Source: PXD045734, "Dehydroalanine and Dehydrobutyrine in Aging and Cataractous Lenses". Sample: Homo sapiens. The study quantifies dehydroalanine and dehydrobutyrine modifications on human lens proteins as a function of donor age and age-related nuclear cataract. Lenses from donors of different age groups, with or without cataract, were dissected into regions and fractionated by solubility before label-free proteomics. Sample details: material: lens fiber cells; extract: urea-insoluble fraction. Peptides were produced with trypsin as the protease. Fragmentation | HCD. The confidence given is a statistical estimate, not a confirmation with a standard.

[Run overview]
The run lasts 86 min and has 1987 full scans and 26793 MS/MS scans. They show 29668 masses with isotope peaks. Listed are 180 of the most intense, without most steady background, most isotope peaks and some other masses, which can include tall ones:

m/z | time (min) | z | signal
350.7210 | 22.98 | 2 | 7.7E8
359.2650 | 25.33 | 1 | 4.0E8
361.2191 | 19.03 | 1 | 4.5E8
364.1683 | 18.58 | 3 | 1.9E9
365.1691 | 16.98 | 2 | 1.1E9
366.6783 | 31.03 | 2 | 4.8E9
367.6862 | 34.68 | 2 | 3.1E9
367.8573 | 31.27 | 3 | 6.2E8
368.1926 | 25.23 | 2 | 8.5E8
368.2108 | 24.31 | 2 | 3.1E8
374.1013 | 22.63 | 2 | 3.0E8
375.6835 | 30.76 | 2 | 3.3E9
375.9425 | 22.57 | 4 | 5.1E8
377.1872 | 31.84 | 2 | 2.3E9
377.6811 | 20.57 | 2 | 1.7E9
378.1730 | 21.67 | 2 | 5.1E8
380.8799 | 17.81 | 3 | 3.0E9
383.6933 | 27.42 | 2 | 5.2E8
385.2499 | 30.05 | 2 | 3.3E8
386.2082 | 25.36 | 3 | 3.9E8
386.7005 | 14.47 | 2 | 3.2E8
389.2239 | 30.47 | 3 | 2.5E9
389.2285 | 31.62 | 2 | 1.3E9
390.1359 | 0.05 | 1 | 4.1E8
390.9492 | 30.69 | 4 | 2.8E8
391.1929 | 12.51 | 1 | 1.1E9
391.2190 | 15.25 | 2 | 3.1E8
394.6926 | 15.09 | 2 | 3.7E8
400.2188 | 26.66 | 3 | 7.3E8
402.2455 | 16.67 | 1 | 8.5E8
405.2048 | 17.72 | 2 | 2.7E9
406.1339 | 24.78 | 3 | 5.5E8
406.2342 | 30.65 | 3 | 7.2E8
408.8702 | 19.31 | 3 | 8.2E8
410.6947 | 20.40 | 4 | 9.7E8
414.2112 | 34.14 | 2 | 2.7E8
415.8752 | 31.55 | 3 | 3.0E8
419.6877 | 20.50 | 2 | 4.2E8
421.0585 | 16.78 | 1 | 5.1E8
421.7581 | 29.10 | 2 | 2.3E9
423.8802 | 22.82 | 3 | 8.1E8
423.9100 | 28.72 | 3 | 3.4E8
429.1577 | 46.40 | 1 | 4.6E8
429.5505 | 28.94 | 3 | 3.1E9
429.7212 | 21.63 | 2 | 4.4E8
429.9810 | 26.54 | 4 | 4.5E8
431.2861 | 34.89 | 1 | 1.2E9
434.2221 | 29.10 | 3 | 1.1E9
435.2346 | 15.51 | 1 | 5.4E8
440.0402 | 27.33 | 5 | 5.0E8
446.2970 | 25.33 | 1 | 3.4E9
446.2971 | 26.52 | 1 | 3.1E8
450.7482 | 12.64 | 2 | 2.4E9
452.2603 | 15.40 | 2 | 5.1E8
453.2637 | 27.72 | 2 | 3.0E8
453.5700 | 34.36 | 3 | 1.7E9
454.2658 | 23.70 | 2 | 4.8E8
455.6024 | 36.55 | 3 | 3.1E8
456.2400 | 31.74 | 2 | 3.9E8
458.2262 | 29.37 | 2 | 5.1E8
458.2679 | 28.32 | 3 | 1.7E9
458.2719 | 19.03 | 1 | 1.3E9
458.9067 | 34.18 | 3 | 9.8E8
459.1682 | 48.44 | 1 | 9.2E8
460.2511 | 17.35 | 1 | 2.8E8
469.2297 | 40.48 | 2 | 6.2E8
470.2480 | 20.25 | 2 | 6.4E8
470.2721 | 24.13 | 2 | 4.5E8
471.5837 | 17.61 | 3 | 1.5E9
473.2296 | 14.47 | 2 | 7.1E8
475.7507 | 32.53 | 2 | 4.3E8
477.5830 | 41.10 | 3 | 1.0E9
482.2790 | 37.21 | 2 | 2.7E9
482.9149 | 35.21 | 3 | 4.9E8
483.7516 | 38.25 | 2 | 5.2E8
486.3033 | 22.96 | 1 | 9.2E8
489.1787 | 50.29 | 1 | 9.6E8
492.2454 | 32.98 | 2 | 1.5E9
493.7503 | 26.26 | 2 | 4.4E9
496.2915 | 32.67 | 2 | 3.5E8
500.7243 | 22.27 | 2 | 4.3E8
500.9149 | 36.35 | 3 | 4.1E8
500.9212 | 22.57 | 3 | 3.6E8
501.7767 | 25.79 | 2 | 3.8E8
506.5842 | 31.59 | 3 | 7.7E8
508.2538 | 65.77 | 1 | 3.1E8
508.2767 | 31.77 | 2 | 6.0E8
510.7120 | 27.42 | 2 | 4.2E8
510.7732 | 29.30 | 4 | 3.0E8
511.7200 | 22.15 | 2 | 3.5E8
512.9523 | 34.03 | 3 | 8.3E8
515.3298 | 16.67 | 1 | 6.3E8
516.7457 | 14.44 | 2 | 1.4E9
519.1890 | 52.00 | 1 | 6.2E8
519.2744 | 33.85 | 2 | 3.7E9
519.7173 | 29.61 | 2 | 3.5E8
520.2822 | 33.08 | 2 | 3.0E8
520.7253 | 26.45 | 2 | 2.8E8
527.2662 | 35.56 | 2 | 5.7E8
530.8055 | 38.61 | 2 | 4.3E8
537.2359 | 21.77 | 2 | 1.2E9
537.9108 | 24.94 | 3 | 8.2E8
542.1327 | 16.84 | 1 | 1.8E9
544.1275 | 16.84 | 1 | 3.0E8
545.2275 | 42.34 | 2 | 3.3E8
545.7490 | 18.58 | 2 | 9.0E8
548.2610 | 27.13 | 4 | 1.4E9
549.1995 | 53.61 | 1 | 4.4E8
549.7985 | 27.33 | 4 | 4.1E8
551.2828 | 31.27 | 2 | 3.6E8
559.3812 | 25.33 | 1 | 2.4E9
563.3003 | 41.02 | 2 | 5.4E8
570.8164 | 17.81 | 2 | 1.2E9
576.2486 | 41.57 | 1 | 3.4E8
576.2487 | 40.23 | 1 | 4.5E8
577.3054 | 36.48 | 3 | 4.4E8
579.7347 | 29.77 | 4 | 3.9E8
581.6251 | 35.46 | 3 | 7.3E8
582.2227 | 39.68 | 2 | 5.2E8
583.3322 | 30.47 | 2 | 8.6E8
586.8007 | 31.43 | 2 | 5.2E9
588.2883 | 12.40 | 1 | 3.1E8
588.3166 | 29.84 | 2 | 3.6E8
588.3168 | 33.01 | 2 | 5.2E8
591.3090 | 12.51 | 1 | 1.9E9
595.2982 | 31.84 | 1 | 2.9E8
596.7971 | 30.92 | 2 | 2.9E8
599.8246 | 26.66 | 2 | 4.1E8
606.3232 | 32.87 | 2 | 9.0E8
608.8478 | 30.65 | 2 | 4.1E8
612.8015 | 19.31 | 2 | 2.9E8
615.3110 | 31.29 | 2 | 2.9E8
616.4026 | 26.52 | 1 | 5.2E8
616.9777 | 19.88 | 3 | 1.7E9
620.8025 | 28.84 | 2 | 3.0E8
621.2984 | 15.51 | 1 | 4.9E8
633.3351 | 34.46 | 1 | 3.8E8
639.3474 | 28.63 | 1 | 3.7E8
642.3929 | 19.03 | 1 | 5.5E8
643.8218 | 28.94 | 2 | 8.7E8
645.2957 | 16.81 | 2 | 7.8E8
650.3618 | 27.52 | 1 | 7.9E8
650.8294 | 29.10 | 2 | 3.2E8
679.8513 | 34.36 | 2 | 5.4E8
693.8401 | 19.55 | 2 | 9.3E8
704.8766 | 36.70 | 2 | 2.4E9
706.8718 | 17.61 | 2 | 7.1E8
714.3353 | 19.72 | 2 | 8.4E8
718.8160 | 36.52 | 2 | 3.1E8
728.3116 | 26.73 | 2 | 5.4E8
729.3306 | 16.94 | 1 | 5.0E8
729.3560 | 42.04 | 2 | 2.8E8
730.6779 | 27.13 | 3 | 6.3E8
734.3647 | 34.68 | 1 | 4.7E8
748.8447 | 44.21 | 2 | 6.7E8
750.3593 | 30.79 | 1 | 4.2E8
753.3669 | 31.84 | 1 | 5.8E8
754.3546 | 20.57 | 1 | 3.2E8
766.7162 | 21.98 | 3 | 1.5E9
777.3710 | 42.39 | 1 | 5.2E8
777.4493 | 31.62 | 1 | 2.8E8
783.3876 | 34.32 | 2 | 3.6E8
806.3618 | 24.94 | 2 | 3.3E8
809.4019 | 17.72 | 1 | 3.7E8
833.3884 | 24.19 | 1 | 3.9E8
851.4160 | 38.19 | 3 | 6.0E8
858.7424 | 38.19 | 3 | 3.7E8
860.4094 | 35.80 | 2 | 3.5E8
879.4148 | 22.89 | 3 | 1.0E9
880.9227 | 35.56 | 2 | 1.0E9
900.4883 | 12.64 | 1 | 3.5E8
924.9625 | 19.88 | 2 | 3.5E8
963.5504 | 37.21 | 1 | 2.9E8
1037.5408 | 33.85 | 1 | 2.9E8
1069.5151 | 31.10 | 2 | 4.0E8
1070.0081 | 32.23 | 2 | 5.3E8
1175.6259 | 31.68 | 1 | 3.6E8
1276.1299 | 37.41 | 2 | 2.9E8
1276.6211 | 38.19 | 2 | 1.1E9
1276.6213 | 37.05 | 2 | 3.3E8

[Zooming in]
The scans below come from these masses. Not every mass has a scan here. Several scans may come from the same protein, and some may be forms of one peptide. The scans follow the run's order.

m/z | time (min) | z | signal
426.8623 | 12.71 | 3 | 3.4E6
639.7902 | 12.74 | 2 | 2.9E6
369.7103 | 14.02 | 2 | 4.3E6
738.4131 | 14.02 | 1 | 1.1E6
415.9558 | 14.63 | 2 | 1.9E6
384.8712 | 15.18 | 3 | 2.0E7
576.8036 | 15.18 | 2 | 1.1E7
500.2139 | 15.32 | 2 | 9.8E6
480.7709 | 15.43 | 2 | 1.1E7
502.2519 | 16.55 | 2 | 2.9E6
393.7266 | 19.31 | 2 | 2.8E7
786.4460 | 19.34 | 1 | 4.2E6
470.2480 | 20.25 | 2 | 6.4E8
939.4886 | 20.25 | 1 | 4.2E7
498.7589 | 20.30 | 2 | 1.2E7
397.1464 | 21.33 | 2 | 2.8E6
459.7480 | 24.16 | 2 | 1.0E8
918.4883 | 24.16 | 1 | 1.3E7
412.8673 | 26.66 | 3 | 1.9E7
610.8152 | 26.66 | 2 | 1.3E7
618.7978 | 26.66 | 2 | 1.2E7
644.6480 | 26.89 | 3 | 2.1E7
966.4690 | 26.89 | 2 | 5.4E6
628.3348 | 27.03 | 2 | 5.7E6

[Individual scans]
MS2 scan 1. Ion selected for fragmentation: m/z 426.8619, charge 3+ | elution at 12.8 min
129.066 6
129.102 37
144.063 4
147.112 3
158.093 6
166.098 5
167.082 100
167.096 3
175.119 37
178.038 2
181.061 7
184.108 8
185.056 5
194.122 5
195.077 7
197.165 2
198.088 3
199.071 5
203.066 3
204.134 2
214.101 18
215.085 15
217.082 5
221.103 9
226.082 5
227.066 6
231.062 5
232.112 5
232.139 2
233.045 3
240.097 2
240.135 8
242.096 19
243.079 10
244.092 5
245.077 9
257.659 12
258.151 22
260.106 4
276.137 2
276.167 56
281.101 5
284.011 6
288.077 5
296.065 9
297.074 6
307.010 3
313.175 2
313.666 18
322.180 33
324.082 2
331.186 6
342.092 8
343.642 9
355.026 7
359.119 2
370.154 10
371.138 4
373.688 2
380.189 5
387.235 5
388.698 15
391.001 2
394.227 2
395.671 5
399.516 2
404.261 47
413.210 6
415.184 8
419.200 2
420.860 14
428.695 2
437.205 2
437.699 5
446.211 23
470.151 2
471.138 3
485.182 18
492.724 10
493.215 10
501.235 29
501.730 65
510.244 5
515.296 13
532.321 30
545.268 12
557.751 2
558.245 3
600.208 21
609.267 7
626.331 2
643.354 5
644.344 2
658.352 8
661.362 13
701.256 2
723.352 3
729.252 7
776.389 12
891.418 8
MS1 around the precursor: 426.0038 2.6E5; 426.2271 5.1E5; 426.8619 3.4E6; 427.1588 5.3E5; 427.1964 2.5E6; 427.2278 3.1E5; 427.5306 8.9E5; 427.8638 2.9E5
Assignments: 175.12 is y1+ +R | 276.17 is y2+ +T | 404.26 is y3+ +K | 532.32 is y4+ +Q | 661.36 is y5+ +E | 331.19 is y5++ | 776.39 is y6+ +D | 388.70 is y6++ | 891.42 is y7+ +D | 446.21 is y7++ | 510.24 is y8++ +Q | 260.11 is b2+ +QM | 158.09 is y1-NH3+ | 387.24 is y3-NH3+ | 194.12 is y3-NH3++ | 515.30 is y4-NH3+ | 257.66 is y4-H2O++ | 258.15 is y4-NH3++ | 643.35 is y5-H2O+ | 322.18 is y5-H2O++ | 380.19 is y6-NH3++ | 437.21 is y7-H2O++ | 437.70 is y7-NH3++ | 501.24 is y8-H2O++ | 501.73 is y8-NH3++ | 242.10 is b2-H2O+ | 243.08 is b2-NH3+ | 370.15 is b3-H2O+ | 371.14 is b3-NH3+ | 485.18 is b4-H2O+ | 600.21 is b5-H2O+ | 729.25 is b6-H2O+ | 232.11 is a2+ | 420.86 is precursor-H2O+++ | 203.07 is internal-DD-CO | 217.08 is internal-DE-CO | 227.07 is internal-DE-H2O | 231.06 is internal-DD | 244.09 is internal-QD | 245.08 is internal-DE | 359.12 is internal-QDD
Ranking:
- QMQDDEQKTR (almost certain)

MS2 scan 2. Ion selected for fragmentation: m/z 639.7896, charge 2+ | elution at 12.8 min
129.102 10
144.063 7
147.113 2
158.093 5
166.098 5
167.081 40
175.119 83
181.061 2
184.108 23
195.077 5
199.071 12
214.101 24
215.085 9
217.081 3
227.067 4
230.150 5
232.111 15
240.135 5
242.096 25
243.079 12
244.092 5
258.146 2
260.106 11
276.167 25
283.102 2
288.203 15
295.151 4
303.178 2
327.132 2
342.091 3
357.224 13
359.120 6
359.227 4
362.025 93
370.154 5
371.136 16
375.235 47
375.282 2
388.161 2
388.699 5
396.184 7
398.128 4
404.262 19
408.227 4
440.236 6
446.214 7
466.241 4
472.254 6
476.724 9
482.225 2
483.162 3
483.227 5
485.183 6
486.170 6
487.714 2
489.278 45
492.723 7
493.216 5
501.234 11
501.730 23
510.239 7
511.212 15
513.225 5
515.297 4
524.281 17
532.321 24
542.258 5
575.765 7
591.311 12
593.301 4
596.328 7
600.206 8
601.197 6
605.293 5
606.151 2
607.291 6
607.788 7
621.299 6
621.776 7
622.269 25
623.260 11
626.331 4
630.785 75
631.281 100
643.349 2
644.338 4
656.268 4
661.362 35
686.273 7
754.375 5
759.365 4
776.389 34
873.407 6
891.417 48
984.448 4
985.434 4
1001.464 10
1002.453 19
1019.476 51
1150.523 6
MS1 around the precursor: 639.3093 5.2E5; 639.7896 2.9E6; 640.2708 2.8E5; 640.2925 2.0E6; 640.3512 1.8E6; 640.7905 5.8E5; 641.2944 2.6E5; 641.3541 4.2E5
Same neutral mass as scan 1, in a different charge state and at about the same time. Shared peaks include that scan's y3+, y4+, y5+, y6+, y6++, y7+, y7++ and y8++.
Assignments: 175.12 is y1+ +R | 276.17 is y2+ +T | 404.26 is y3+ +K | 532.32 is y4+ +Q | 661.36 is y5+ +E | 776.39 is y6+ +D | 388.70 is y6++ | 891.42 is y7+ +D | 446.21 is y7++ | 1019.48 is y8+ +Q | 510.24 is y8++ | 1150.52 is y9+ +M | 575.77 is y9++ | 260.11 is b2+ +QM | 388.16 is b3+ +Q | 158.09 is y1-NH3+ | 515.30 is y4-NH3+ | 643.35 is y5-H2O+ | 644.34 is y5-NH3+ | 759.37 is y6-NH3+ | 873.41 is y7-H2O+ | 1001.46 is y8-H2O+ | 1002.45 is y8-NH3+ | 501.23 is y8-H2O++ | 501.73 is y8-NH3++ | 242.10 is b2-H2O+ | 243.08 is b2-NH3+ | 370.15 is b3-H2O+ | 371.14 is b3-NH3+ | 485.18 is b4-H2O+ | 486.17 is b4-NH3+ | 600.21 is b5-H2O+ | 601.20 is b5-NH3+ | 232.11 is a2+ | 630.79 is precursor-H2O++ | 631.28 is precursor-NH3++ | 230.15 is internal-KT | 244.09 is internal-QD | 359.12 is internal-QDD
Ranking:
- QMQDDEQKTR (almost certain)

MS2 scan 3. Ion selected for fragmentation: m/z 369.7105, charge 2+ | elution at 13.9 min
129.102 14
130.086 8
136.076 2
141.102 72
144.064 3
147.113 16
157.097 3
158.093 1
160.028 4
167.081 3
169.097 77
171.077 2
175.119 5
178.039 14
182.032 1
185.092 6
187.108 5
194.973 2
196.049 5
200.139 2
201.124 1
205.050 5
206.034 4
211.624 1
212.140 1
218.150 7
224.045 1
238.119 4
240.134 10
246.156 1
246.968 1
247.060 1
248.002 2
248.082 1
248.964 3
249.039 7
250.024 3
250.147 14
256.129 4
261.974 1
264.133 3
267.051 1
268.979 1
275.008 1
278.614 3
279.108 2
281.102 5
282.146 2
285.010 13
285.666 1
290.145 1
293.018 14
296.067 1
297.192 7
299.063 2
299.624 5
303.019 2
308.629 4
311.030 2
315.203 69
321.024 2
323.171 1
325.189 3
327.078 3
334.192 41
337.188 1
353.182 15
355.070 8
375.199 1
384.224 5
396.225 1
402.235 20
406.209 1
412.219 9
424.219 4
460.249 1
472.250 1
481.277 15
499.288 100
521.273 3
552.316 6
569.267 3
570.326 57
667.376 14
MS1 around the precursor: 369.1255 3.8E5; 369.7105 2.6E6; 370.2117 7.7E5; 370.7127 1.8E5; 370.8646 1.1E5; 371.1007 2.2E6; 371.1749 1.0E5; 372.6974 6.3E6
Assignments: 147.11 is y1+ +K | 218.15 is y2+ +A | 315.20 is y3+ +P | 402.24 is y4+ +S | 499.29 is y5+ +P | 250.15 is y5++ | 570.33 is y6+ +A | 285.67 is y6++ | 667.38 is y7+ +P | 334.19 is y7++ | 169.10 is b2+ +AP | 240.13 is b3+ +A | 337.19 is b4+ +P | 424.22 is b5+ +S | 521.27 is b6+ +P | 129.10 is y1-H2O+ | 130.09 is y1-NH3+ | 200.14 is y2-H2O+ | 201.12 is y2-NH3+ | 297.19 is y3-H2O+ | 384.22 is y4-H2O+ | 481.28 is y5-H2O+ | 552.32 is y6-H2O+ | 325.19 is y7-H2O++ | 406.21 is b5-H2O+ | 141.10 is a2+ | 212.14 is a3+ | 396.23 is a5+ | 157.10 is internal-PS-CO | 167.08 is internal-PS-H2O | 185.09 is internal-PS | 238.12 is internal-APS-H2O | 256.13 is internal-APS | 264.13 is internal-PSP-H2O | 282.15 is internal-PSP | 353.18 is internal-PAPS
Ranking:
- APAPSPAK (almost certain)

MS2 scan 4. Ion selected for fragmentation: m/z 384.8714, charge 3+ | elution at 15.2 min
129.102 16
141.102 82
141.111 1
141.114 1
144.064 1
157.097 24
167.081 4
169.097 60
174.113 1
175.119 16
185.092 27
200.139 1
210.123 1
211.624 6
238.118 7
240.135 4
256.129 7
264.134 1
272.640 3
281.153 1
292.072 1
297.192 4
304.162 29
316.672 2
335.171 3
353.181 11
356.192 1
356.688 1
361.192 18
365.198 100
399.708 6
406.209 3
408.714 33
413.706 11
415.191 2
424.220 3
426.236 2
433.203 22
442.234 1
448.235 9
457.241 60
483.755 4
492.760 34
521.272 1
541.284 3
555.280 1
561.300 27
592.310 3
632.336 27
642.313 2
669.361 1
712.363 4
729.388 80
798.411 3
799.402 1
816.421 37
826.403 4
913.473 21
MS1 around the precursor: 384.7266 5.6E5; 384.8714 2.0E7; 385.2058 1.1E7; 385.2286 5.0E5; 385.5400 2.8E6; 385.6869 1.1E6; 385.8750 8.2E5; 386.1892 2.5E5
Compared with scan 3, the neutral mass is about 414.19 Da heavier. The peaks in common include scan 3's b2+, b3+, b5+ and b6+. Shifted by that mass: scan 3's y1+ to 561.30 (y4+ here), y2+ to 632.34 (y5+ here), y3+ to 729.39 (y6+ here), y4+ to 816.42 (y7+ here), y5+ to 913.47 (y8+ here).
Assignments: 175.12 is y1+ +R | 304.16 is y2+ +E | 433.20 is y3+ +E | 561.30 is y4+ +K | 281.15 is y4++ | 632.34 is y5+ +A | 316.67 is y5++ | 729.39 is y6+ +P | 365.20 is y6++ | 816.42 is y7+ +S | 408.71 is y7++ | 913.47 is y8+ +P | 457.24 is y8++ | 492.76 is y9++ +A | 541.28 is y10++ +P | 361.19 is y10+++ | 169.10 is b2+ +AP | 240.14 is b3+ +A | 424.22 is b5+ +PS | 521.27 is b6+ +P | 592.31 is b7+ +A | 415.19 is y3-H2O+ | 272.64 is y4-NH3++ | 712.36 is y6-NH3+ | 356.19 is y6-H2O++ | 356.69 is y6-NH3++ | 798.41 is y7-H2O+ | 799.40 is y7-NH3+ | 399.71 is y7-H2O++ | 448.24 is y8-H2O++ | 483.76 is y9-H2O++ | 406.21 is b5-H2O+ | 141.10 is a2+ | 157.10 is internal-PS-CO | 167.08 is internal-PS-H2O | 185.09 is internal-PS | 200.14 is internal-AK | 238.12 is internal-APS-H2O | 256.13 is internal-APS | 297.19 is internal-PAK | 353.18 is internal-PAPS | 426.24 is internal-PAKE | 555.28 is internal-PAKEE
Ranking:
- APAPSPAKEER (almost certain)

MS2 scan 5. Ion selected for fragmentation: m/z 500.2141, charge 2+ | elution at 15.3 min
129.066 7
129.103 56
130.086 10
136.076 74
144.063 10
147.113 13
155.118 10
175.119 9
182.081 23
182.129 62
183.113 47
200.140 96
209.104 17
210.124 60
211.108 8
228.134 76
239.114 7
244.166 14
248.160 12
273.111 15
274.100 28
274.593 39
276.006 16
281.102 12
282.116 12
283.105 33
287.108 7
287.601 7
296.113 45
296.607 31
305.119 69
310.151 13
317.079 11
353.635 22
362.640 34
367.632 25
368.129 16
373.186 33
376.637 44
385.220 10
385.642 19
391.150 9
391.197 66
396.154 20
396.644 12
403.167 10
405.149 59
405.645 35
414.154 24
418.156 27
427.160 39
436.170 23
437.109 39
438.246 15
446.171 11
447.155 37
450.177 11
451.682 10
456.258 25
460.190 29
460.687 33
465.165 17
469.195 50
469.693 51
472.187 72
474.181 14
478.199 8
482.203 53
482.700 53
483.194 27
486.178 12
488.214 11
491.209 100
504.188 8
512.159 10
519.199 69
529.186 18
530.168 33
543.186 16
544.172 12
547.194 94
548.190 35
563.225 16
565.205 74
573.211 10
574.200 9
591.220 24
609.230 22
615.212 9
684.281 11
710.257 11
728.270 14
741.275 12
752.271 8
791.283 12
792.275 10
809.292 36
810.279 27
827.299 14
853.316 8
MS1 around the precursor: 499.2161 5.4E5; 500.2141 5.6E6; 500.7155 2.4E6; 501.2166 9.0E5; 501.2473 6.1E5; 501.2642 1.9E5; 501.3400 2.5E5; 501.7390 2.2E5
Assignments: 147.11 is y1+ +K | 248.16 is y2+ +T | 385.22 is y3+ +H | 456.26 is y4+ +A | 609.23 is y5+ +D(ca) | 305.12 is y5++ | 228.13 is b2+ +QV | 391.20 is b3+ +Y | 544.17 is b4+ +D(ca) | 615.21 is b5+ +A | 752.27 is b6+ +H | 376.64 is b6++ | 853.32 is b7+ +T | 427.16 is b7++ | 129.10 is y1-H2O+ | 130.09 is y1-NH3+ | 438.25 is y4-H2O+ | 591.22 is y5-H2O+ | 296.11 is y5-H2O++ | 296.61 is y5-NH3++ | 210.12 is b2-H2O+ | 211.11 is b2-NH3+ | 373.19 is b3-H2O+ | 367.63 is b6-H2O++ | 368.13 is b6-NH3++ | 418.16 is b7-H2O++ | 200.14 is a2+ | 491.21 is precursor-H2O++ | 310.15 is internal-AHT | 136.08 is imm. Y
Ranking:
- QVYDAHTK plus a calcium ion in place of two protons (+37.947 Da), site not determined (highly likely)

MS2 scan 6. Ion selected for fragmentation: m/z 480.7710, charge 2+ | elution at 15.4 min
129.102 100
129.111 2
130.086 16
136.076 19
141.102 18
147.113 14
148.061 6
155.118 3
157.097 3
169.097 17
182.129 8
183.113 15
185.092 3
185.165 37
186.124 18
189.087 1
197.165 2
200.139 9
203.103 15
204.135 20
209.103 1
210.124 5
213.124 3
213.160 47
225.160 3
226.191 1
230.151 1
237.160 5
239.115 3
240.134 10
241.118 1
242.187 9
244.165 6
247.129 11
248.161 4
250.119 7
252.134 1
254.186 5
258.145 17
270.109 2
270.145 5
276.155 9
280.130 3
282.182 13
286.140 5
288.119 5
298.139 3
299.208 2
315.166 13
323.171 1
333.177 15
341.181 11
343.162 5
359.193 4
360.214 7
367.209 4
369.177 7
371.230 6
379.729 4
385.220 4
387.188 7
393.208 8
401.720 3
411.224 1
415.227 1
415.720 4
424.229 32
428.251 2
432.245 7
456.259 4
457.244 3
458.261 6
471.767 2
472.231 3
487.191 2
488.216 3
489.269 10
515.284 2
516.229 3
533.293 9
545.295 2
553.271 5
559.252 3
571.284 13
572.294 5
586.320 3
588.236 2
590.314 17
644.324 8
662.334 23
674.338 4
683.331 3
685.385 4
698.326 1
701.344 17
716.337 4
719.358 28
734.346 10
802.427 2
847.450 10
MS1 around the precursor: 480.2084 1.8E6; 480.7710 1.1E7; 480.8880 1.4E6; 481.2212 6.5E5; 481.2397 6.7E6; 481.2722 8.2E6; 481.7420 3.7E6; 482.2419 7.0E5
Assignments: 147.11 is y1+ +K | 533.29 is y5+ | 662.33 is y6+ +E | 719.36 is y7+ +G | 242.19 is b2+ +KL | 299.21 is b3+ +G | 428.25 is b4+ +E | 515.28 is b5+ +S | 258.15 is b5++ | 701.34 is b7+ +GE | 129.10 is y1-H2O+ | 130.09 is y1-NH3+ | 371.23 is y3-H2O+ | 644.32 is y6-H2O+ | 225.16 is b2-NH3+ | 282.18 is b3-NH3+ | 411.22 is b4-NH3+ | 683.33 is b7-H2O+ | 471.77 is precursor-H2O++ | 387.19 is internal-LGES
Ranking:
- KLGESGEIK (highly likely)
- LKGESGEIK (less likely)
Likely interfering peptide: QVYDAHTK (2+, m/z 481.24): 248.16 is y2+ | 385.22 is y3+ | 456.26 is y4+ | 571.28 is y5+ | 734.35 is y6+

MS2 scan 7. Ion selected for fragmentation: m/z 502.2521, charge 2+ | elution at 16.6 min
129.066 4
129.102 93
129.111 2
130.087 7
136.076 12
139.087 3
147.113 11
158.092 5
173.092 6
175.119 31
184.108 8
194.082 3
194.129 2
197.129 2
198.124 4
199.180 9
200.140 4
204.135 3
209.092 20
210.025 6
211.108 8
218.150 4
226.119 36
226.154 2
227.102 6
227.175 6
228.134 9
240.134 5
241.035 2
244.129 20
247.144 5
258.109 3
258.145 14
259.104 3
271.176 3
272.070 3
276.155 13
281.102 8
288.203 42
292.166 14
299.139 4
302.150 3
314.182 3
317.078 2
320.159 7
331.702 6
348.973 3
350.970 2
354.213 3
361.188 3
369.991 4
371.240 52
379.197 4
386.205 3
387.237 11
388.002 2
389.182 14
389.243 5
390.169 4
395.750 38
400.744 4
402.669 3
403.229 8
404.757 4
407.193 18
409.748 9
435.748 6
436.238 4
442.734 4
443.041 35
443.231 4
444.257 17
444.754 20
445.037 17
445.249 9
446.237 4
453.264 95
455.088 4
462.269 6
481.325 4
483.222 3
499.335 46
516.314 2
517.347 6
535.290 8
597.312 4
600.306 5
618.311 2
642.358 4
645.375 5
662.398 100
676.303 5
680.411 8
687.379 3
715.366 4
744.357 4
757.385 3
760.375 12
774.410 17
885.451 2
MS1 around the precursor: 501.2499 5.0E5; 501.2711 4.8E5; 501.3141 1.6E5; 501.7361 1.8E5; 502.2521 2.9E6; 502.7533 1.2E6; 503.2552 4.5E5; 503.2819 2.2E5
Assignments: 175.12 is y1+ +R | 288.20 is y2+ +L | 597.31 is y4+ +KT(ph) | 760.38 is y5+ +Y | 244.13 is b2+ +DK | 407.19 is b3+ +Y | 535.29 is b4+ +K | 158.09 is y1-NH3+ | 271.18 is y2-NH3+ | 371.24 is y3-H3PO4+ | 499.34 is y4-H3PO4+ | 662.40 is y5-H3PO4+ | 331.70 is y5-H3PO4++ | 395.75 is y6-H3PO4++ | 226.12 is b2-H2O+ | 227.10 is b2-NH3+ | 389.18 is b3-H2O+ | 390.17 is b3-NH3+ | 379.20 is a3+ | 453.26 is precursor-H3PO4++ | 292.17 is internal-KY | 136.08 is imm. Y
Ranking:
- DKYKT(ph)LR (almost certain)

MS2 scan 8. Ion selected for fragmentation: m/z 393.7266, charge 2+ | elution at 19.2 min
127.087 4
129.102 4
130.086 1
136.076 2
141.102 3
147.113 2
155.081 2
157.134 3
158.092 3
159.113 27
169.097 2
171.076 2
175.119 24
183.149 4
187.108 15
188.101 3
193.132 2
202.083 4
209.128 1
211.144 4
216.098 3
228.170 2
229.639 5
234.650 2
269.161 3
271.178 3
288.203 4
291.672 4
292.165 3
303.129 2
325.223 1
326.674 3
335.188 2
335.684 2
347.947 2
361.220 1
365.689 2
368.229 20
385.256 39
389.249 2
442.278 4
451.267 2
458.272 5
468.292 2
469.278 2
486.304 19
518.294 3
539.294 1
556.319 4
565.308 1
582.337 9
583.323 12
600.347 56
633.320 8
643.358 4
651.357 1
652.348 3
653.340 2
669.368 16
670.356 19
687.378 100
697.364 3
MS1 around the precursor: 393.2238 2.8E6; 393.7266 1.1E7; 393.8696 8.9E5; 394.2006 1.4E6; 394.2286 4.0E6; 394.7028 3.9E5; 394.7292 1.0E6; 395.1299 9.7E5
Assignments: 175.12 is y1+ +R | 288.20 is y2+ +L | 385.26 is y3+ +P | 486.30 is y4+ +T | 600.35 is y5+ +N | 687.38 is y6+ +S | 187.11 is b2+ +VS | 158.09 is y1-NH3+ | 271.18 is y2-NH3+ | 368.23 is y3-NH3+ | 468.29 is y4-H2O+ | 469.28 is y4-NH3+ | 234.65 is y4-H2O++ | 582.34 is y5-H2O+ | 583.32 is y5-NH3+ | 291.67 is y5-H2O++ | 292.17 is y5-NH3++ | 669.37 is y6-H2O+ | 670.36 is y6-NH3+ | 335.19 is y6-H2O++ | 169.10 is b2-H2O+ | 159.11 is a2+ | 183.15 is internal-PL-CO | 188.10 is internal-NT-CO | 202.08 is internal-SN | 211.14 is internal-PL | 216.10 is internal-NT | 303.13 is internal-SNT
Ranking:
- VSNTPLR (almost certain)

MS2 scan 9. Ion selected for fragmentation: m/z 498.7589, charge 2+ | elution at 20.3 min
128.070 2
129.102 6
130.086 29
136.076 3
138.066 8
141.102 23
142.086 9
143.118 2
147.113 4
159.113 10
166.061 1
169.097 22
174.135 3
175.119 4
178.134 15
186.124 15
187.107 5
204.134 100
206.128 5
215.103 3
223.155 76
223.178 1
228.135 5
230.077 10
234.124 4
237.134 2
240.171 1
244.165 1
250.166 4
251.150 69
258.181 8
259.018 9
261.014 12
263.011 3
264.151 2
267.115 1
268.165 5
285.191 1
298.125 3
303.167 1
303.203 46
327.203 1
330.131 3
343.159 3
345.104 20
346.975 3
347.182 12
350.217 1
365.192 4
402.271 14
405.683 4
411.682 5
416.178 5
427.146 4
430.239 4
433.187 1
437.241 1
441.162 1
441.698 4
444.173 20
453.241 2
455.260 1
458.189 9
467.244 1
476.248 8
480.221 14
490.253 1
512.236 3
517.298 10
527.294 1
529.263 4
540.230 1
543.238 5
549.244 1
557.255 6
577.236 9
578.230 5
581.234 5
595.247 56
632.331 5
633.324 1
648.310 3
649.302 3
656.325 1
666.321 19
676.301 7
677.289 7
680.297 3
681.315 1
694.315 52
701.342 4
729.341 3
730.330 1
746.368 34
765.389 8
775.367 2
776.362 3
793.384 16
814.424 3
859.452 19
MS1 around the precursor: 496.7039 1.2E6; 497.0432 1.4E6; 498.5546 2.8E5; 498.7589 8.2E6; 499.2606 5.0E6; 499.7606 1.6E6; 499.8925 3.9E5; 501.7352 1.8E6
Assignments: no ion series assigned
Ranking: unidentified

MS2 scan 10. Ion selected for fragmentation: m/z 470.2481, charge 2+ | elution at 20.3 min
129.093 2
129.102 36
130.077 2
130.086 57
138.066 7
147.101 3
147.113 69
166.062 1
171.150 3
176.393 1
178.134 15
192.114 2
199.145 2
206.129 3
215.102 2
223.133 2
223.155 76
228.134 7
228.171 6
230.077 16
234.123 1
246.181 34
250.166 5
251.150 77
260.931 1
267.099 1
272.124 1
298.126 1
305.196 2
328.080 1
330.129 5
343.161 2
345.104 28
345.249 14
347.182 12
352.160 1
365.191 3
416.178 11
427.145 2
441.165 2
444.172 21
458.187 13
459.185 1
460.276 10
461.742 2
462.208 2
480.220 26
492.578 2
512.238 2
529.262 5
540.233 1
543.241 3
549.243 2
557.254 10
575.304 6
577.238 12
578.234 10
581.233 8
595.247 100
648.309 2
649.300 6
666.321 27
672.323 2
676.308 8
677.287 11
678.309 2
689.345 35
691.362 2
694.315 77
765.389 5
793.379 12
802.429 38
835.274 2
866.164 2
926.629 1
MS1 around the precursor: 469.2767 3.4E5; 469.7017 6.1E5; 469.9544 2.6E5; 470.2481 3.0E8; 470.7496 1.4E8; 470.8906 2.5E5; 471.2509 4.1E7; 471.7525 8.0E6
Assignments: 147.11 is y1+ +K | 246.18 is y2+ +V | 345.25 is y3+ +V | 460.28 is y4+ +D | 575.30 is y5+ +D | 689.35 is y6+ +N | 802.43 is y7+ +L | 251.15 is b2+ +HL | 365.19 is b3+ +N | 480.22 is b4+ +D | 595.25 is b5+ +D | 298.13 is b5++ | 694.32 is b6+ +V | 793.38 is b7+ +V | 129.10 is y1-H2O+ | 130.09 is y1-NH3+ | 228.17 is y2-H2O+ | 672.32 is y6-NH3+ | 347.18 is b3-H2O+ | 462.21 is b4-H2O+ | 577.24 is b5-H2O+ | 676.31 is b6-H2O+ | 677.29 is b6-NH3+ | 223.16 is a2+ | 666.32 is a6+ | 765.39 is a7+ | 171.15 is internal-VV-CO | 199.15 is internal-VV | 215.10 is internal-DV | 228.13 is internal-LN | 230.08 is internal-ND | 330.13 is internal-DDV | 343.16 is internal-LND | 345.10 is internal-NDD | 444.17 is internal-NDDV | 458.19 is internal-LNDD
Ranking:
- HLNDDVVK (almost certain)

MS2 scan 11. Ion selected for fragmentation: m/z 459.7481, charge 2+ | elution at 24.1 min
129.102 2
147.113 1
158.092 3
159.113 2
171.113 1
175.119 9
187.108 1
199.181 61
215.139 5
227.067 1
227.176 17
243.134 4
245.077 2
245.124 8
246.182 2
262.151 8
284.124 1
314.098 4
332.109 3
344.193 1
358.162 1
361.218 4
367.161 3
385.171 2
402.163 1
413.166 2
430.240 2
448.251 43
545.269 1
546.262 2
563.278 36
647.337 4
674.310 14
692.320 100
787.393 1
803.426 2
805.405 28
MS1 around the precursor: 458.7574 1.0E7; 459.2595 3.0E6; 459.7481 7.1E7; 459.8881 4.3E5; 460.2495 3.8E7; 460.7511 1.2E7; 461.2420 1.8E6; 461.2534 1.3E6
Assignments: 175.12 is y1+ +R | 262.15 is y2+ +S | 361.22 is y3+ +V | 448.25 is y4+ +S | 563.28 is y5+ +D | 692.32 is y6+ +E | 805.41 is y7+ +L | 227.18 is b2+ +LL | 158.09 is y1-NH3+ | 245.12 is y2-NH3+ | 344.19 is y3-NH3+ | 430.24 is y4-H2O+ | 545.27 is y5-H2O+ | 674.31 is y6-H2O+ | 787.39 is y7-H2O+ | 199.18 is a2+ | 159.11 is internal-SV-CO | 187.11 is internal-SV | 215.14 is internal-LE-CO | 227.07 is internal-ED-H2O | 243.13 is internal-LE | 245.08 is internal-ED | 314.10 is internal-EDS-H2O | 332.11 is internal-EDS | 358.16 is internal-LED
Ranking:
- LLEDSVSR (almost certain)

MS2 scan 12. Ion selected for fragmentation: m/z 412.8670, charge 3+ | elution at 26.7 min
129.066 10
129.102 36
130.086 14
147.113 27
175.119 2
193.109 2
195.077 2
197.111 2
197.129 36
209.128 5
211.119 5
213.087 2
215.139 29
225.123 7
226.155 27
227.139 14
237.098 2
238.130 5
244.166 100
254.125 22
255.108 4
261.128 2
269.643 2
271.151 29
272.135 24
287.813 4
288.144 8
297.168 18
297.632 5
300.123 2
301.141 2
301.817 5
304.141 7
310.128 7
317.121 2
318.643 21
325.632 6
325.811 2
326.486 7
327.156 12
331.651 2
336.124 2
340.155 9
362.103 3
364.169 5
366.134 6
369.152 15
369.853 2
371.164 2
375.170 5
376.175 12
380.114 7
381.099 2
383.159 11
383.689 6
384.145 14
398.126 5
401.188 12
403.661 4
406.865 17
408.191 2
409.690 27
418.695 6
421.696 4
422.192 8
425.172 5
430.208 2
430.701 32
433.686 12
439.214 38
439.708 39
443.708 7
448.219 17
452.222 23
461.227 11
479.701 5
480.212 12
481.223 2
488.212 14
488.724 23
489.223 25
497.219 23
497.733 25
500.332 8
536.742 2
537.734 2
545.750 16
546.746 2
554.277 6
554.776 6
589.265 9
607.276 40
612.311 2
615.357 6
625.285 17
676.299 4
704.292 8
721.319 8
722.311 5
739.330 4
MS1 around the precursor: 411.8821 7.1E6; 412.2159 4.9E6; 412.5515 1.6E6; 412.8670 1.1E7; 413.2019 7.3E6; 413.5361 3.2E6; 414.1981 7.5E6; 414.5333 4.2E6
Assignments: 147.11 is y1+ +K | 244.17 is y2+ +P | 497.73 is y8++ | 554.28 is y9++ +I | 369.85 is y9+++ | 722.31 is b6+ | 439.71 is b7++ +R | 497.22 is b8++ +D | 545.75 is b9++ +P | 129.10 is y1-H2O+ | 130.09 is y1-NH3+ | 226.16 is y2-H2O+ | 227.14 is y2-NH3+ | 612.31 is y5-NH3+ | 488.72 is y8-H2O++ | 489.22 is y8-NH3++ | 225.12 is b2-H2O+ | 704.29 is b6-H2O+ | 430.70 is b7-H2O++ | 488.21 is b8-H2O++ | 536.74 is b9-H2O++ | 215.14 is a2+ | 406.87 is precursor-H2O+++ | 366.13 is internal-D(ca)LV | 554.78 is y9++ 13C
Ranking:
- EIDLVNRDPK, carrying a calcium ion in place of two protons (+37.947 Da) at an undetermined site (highly likely)

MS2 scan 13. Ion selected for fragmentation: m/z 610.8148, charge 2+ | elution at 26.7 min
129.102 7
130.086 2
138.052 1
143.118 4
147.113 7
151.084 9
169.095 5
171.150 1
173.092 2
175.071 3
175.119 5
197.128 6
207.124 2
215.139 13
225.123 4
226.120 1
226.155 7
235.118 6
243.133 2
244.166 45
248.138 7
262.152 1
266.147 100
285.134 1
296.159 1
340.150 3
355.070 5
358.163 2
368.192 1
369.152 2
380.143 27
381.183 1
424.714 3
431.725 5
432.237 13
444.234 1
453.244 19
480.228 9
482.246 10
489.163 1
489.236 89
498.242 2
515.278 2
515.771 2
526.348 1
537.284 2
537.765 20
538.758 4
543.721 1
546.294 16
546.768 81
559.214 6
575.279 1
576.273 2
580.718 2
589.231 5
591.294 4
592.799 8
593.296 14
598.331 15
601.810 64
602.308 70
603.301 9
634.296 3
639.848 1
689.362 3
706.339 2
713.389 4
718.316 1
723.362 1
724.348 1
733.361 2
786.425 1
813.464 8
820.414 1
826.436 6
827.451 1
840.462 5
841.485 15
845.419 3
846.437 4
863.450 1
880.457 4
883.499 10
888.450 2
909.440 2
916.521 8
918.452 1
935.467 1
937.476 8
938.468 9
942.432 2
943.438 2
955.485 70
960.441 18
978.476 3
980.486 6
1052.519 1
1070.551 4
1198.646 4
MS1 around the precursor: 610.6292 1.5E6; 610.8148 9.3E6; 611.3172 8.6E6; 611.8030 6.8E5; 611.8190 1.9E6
Against scan 12, the neutral mass is about 15.96 Da lighter. The peaks in common include scan 12's y1+ and y2+. Moved by the same mass, divided by the ion's charge: that scan's b6+ to 706.34, b7++ to 431.73, b8++ to 489.24, b9++ to 537.77, y9++ to 546.29.
Assignments: 147.11 is y1+ +K | 244.17 is y2+ +P | 841.49 is y7+ | 546.29 is y9++ +ID(na) | 243.13 is b2+ +EI | 380.14 is b3+ +D(na) | 706.34 is b6+ +LVN | 431.73 is b7++ +R | 489.24 is b8++ +D | 537.77 is b9++ +P | 129.10 is y1-H2O+ | 130.09 is y1-NH3+ | 226.16 is y2-H2O+ | 537.28 is y9-H2O++ | 225.12 is b2-H2O+ | 845.42 is b7-NH3+ | 960.44 is b8-NH3+ | 480.23 is b8-H2O++ | 215.14 is a2+ | 601.81 is precursor-H2O++ | 602.31 is precursor-NH3++
Ranking:
- EIDLVNRDPK with a sodium ion in place of a proton (+21.982 Da); the site is not settled (highly likely)

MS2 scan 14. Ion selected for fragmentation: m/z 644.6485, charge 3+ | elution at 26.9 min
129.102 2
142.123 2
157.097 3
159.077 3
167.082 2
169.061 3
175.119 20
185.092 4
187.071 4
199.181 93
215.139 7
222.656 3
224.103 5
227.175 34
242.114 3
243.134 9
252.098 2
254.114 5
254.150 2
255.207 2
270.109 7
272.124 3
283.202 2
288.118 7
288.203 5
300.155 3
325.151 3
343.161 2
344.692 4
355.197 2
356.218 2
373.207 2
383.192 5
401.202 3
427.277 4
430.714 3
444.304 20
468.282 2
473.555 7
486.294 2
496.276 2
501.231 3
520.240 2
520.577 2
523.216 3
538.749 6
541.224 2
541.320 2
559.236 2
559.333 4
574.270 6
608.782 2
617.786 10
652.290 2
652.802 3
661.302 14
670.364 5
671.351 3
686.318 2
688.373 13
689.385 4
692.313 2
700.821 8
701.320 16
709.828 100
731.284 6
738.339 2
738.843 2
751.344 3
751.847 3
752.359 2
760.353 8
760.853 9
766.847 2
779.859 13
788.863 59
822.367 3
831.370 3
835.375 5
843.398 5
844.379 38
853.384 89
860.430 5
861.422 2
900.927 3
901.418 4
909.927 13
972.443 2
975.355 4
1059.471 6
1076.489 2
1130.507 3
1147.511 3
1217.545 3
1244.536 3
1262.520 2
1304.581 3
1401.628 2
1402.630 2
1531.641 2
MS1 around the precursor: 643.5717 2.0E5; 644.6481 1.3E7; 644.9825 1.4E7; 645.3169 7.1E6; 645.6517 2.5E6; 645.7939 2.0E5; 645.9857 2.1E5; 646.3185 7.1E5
Assignments: 175.12 is y1+ +R | 444.30 is y3+ +LR | 222.66 is y3++ | 559.33 is y4+ +D | 688.37 is y5+ +E | 344.69 is y5++ | 430.71 is y7++ +GD | 1076.49 is y9+ +SE | 538.75 is y9++ | 574.27 is y10++ +A | 617.79 is y11++ +S | 661.30 is y12++ +S | 709.83 is y13++ +P | 760.35 is y14++ +T | 788.86 is y15++ +G | 853.38 is y16++ +E | 909.93 is y17++ +L | 227.18 is b2+ +LL | 356.22 is b3+ +E | 427.28 is y3-NH3+ | 541.32 is y4-H2O+ | 670.36 is y5-H2O+ | 671.35 is y5-NH3+ | 843.40 is y7-NH3+ | 972.44 is y8-NH3+ | 1059.47 is y9-NH3+ | 1130.51 is y10-NH3+ | 1217.55 is y11-NH3+ | 608.78 is y11-H2O++ | 1304.58 is y12-NH3+ | 1401.63 is y13-NH3+ | 700.82 is y13-H2O++ | 701.32 is y13-NH3++ | 751.34 is y14-H2O++ | 779.86 is y15-H2O++ | 844.38 is y16-H2O++ | 900.93 is y17-H2O++ | 901.42 is y17-NH3++ | 496.28 is b5-H2O+ | 199.18 is a2+ | 157.10 is internal-PS-CO | 159.08 is internal-GT | 167.08 is internal-PS-H2O | 169.06 is internal-EG-H2O | 185.09 is internal-PS | 187.07 is internal-EG | 215.14 is internal-LE-CO | 243.13 is internal-LE | 254.11 is internal-PSS-H2O | 270.11 is internal-EGT-H2O | 272.12 is internal-PSS | 288.12 is internal-EGT | 300.16 is internal-LEG | 343.16 is internal-GTPS | 401.20 is internal-LEGT | 559.24 is internal-PSSASE | 751.85 is y14-H2O++ 13C | 760.85 is y14++ 13C | 1402.63 is y13-NH3+ 13C
Ranking:
- LLEGTPSSASEGDEDLRR (almost certain)

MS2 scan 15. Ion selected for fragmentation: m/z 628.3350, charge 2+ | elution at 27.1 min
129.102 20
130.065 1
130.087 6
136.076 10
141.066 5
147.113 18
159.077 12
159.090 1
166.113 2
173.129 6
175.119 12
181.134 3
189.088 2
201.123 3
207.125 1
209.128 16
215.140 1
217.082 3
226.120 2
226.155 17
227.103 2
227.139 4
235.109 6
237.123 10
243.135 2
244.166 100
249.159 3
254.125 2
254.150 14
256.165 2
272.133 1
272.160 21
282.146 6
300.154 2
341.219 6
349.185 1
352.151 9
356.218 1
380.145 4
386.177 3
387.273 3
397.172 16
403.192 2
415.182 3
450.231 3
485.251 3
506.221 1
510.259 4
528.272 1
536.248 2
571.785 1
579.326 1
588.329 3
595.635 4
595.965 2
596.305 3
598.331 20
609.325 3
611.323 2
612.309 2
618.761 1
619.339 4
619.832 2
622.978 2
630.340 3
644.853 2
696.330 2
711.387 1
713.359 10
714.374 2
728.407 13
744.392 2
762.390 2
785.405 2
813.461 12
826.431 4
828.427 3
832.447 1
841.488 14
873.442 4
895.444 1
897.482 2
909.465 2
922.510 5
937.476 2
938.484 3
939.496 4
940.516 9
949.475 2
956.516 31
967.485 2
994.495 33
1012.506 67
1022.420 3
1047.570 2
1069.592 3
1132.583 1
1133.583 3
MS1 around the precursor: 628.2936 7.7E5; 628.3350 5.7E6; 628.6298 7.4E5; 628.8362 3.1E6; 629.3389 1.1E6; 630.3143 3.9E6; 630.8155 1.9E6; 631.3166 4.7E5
Assignments: 147.11 is y1+ +K | 244.17 is y2+ +P | 728.41 is y6+ | 841.49 is y7+ +L | 956.52 is y8+ +D | 1069.59 is y9+ +I | 300.15 is b2+ +E(cam)I | 415.18 is b3+ +D | 528.27 is b4+ +L | 897.48 is b7+ +VNR | 1012.51 is b8+ +D | 129.10 is y1-H2O+ | 130.09 is y1-NH3+ | 226.16 is y2-H2O+ | 227.14 is y2-NH3+ | 611.32 is y5-H2O+ | 612.31 is y5-NH3+ | 939.50 is y8-NH3+ | 282.15 is b2-H2O+ | 397.17 is b3-H2O+ | 510.26 is b4-H2O+ | 609.33 is b5-H2O+ | 994.50 is b8-H2O+ | 159.08 is a1+ | 272.16 is a2+ | 272.13 is internal-RD | 386.18 is internal-NRD | 485.25 is internal-VNRD
Ranking:
- E(cam)IDLVNRDPK (about even)
- (cam)-EIDLVNRDPK (about even)

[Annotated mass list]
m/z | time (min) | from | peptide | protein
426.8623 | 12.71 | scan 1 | QMQDDEQKTR | PALM
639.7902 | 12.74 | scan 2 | QMQDDEQKTR | PALM
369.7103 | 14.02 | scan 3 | APAPSPAK | PALM
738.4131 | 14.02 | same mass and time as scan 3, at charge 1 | APAPSPAK | PALM
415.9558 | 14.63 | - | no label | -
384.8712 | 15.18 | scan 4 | APAPSPAKEER | PALM
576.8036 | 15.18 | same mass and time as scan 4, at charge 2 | APAPSPAKEER | PALM
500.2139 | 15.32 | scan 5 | QVYDAHTK + a calcium ion in place of two protons (+37.947 Da) (site open) | CAV1
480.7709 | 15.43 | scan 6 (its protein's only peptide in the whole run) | KLGESGEIK | IL22 (rests on one peptide)
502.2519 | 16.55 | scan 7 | DKYKT(ph)LR | MSN (or a close relative)
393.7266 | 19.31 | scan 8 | VSNTPLR | PALM
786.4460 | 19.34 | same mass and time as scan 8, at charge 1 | VSNTPLR | PALM
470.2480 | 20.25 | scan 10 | HLNDDVVK | CAV1
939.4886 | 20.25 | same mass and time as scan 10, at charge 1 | HLNDDVVK | CAV1
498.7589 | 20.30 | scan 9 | no label | -
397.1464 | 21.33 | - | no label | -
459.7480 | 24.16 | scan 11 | LLEDSVSR | PALM
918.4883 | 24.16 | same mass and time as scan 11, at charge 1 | LLEDSVSR | PALM
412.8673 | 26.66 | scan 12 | EIDLVNRDPK plus a calcium ion in place of two protons (+37.947 Da), site not determined | CAV1 (or a close relative)
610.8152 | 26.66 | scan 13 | EIDLVNRDPK, carrying a sodium ion in place of a proton (+21.982 Da) at an undetermined site | CAV1 (or a close relative)
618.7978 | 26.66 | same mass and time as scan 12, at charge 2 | EIDLVNRDPK, carrying a calcium ion in place of two protons (+37.947 Da) at an undetermined site | CAV1 (or a close relative)
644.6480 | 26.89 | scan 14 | LLEGTPSSASEGDEDLRR | PALM
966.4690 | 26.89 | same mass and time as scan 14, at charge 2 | LLEGTPSSASEGDEDLRR | PALM
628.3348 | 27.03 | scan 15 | E(cam)IDLVNRDPK (site uncertain) | CAV1 (or a close relative)

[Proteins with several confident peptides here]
- Scans 1, 2, 3, 4, 8, 11 and 14: 6 peptides of Paralemmin-1 (PALM, O75781). These scans cover residues 55-90, 120-130 and 151-157 of its 387 residues.
- Scans 5, 10, 12, 13 and 15: 3 peptides of Caveolin-1 (CAV1, Q03135). These scans cover residues 40-65 of its 178 residues. 1 of the peptides could also come from a close relative.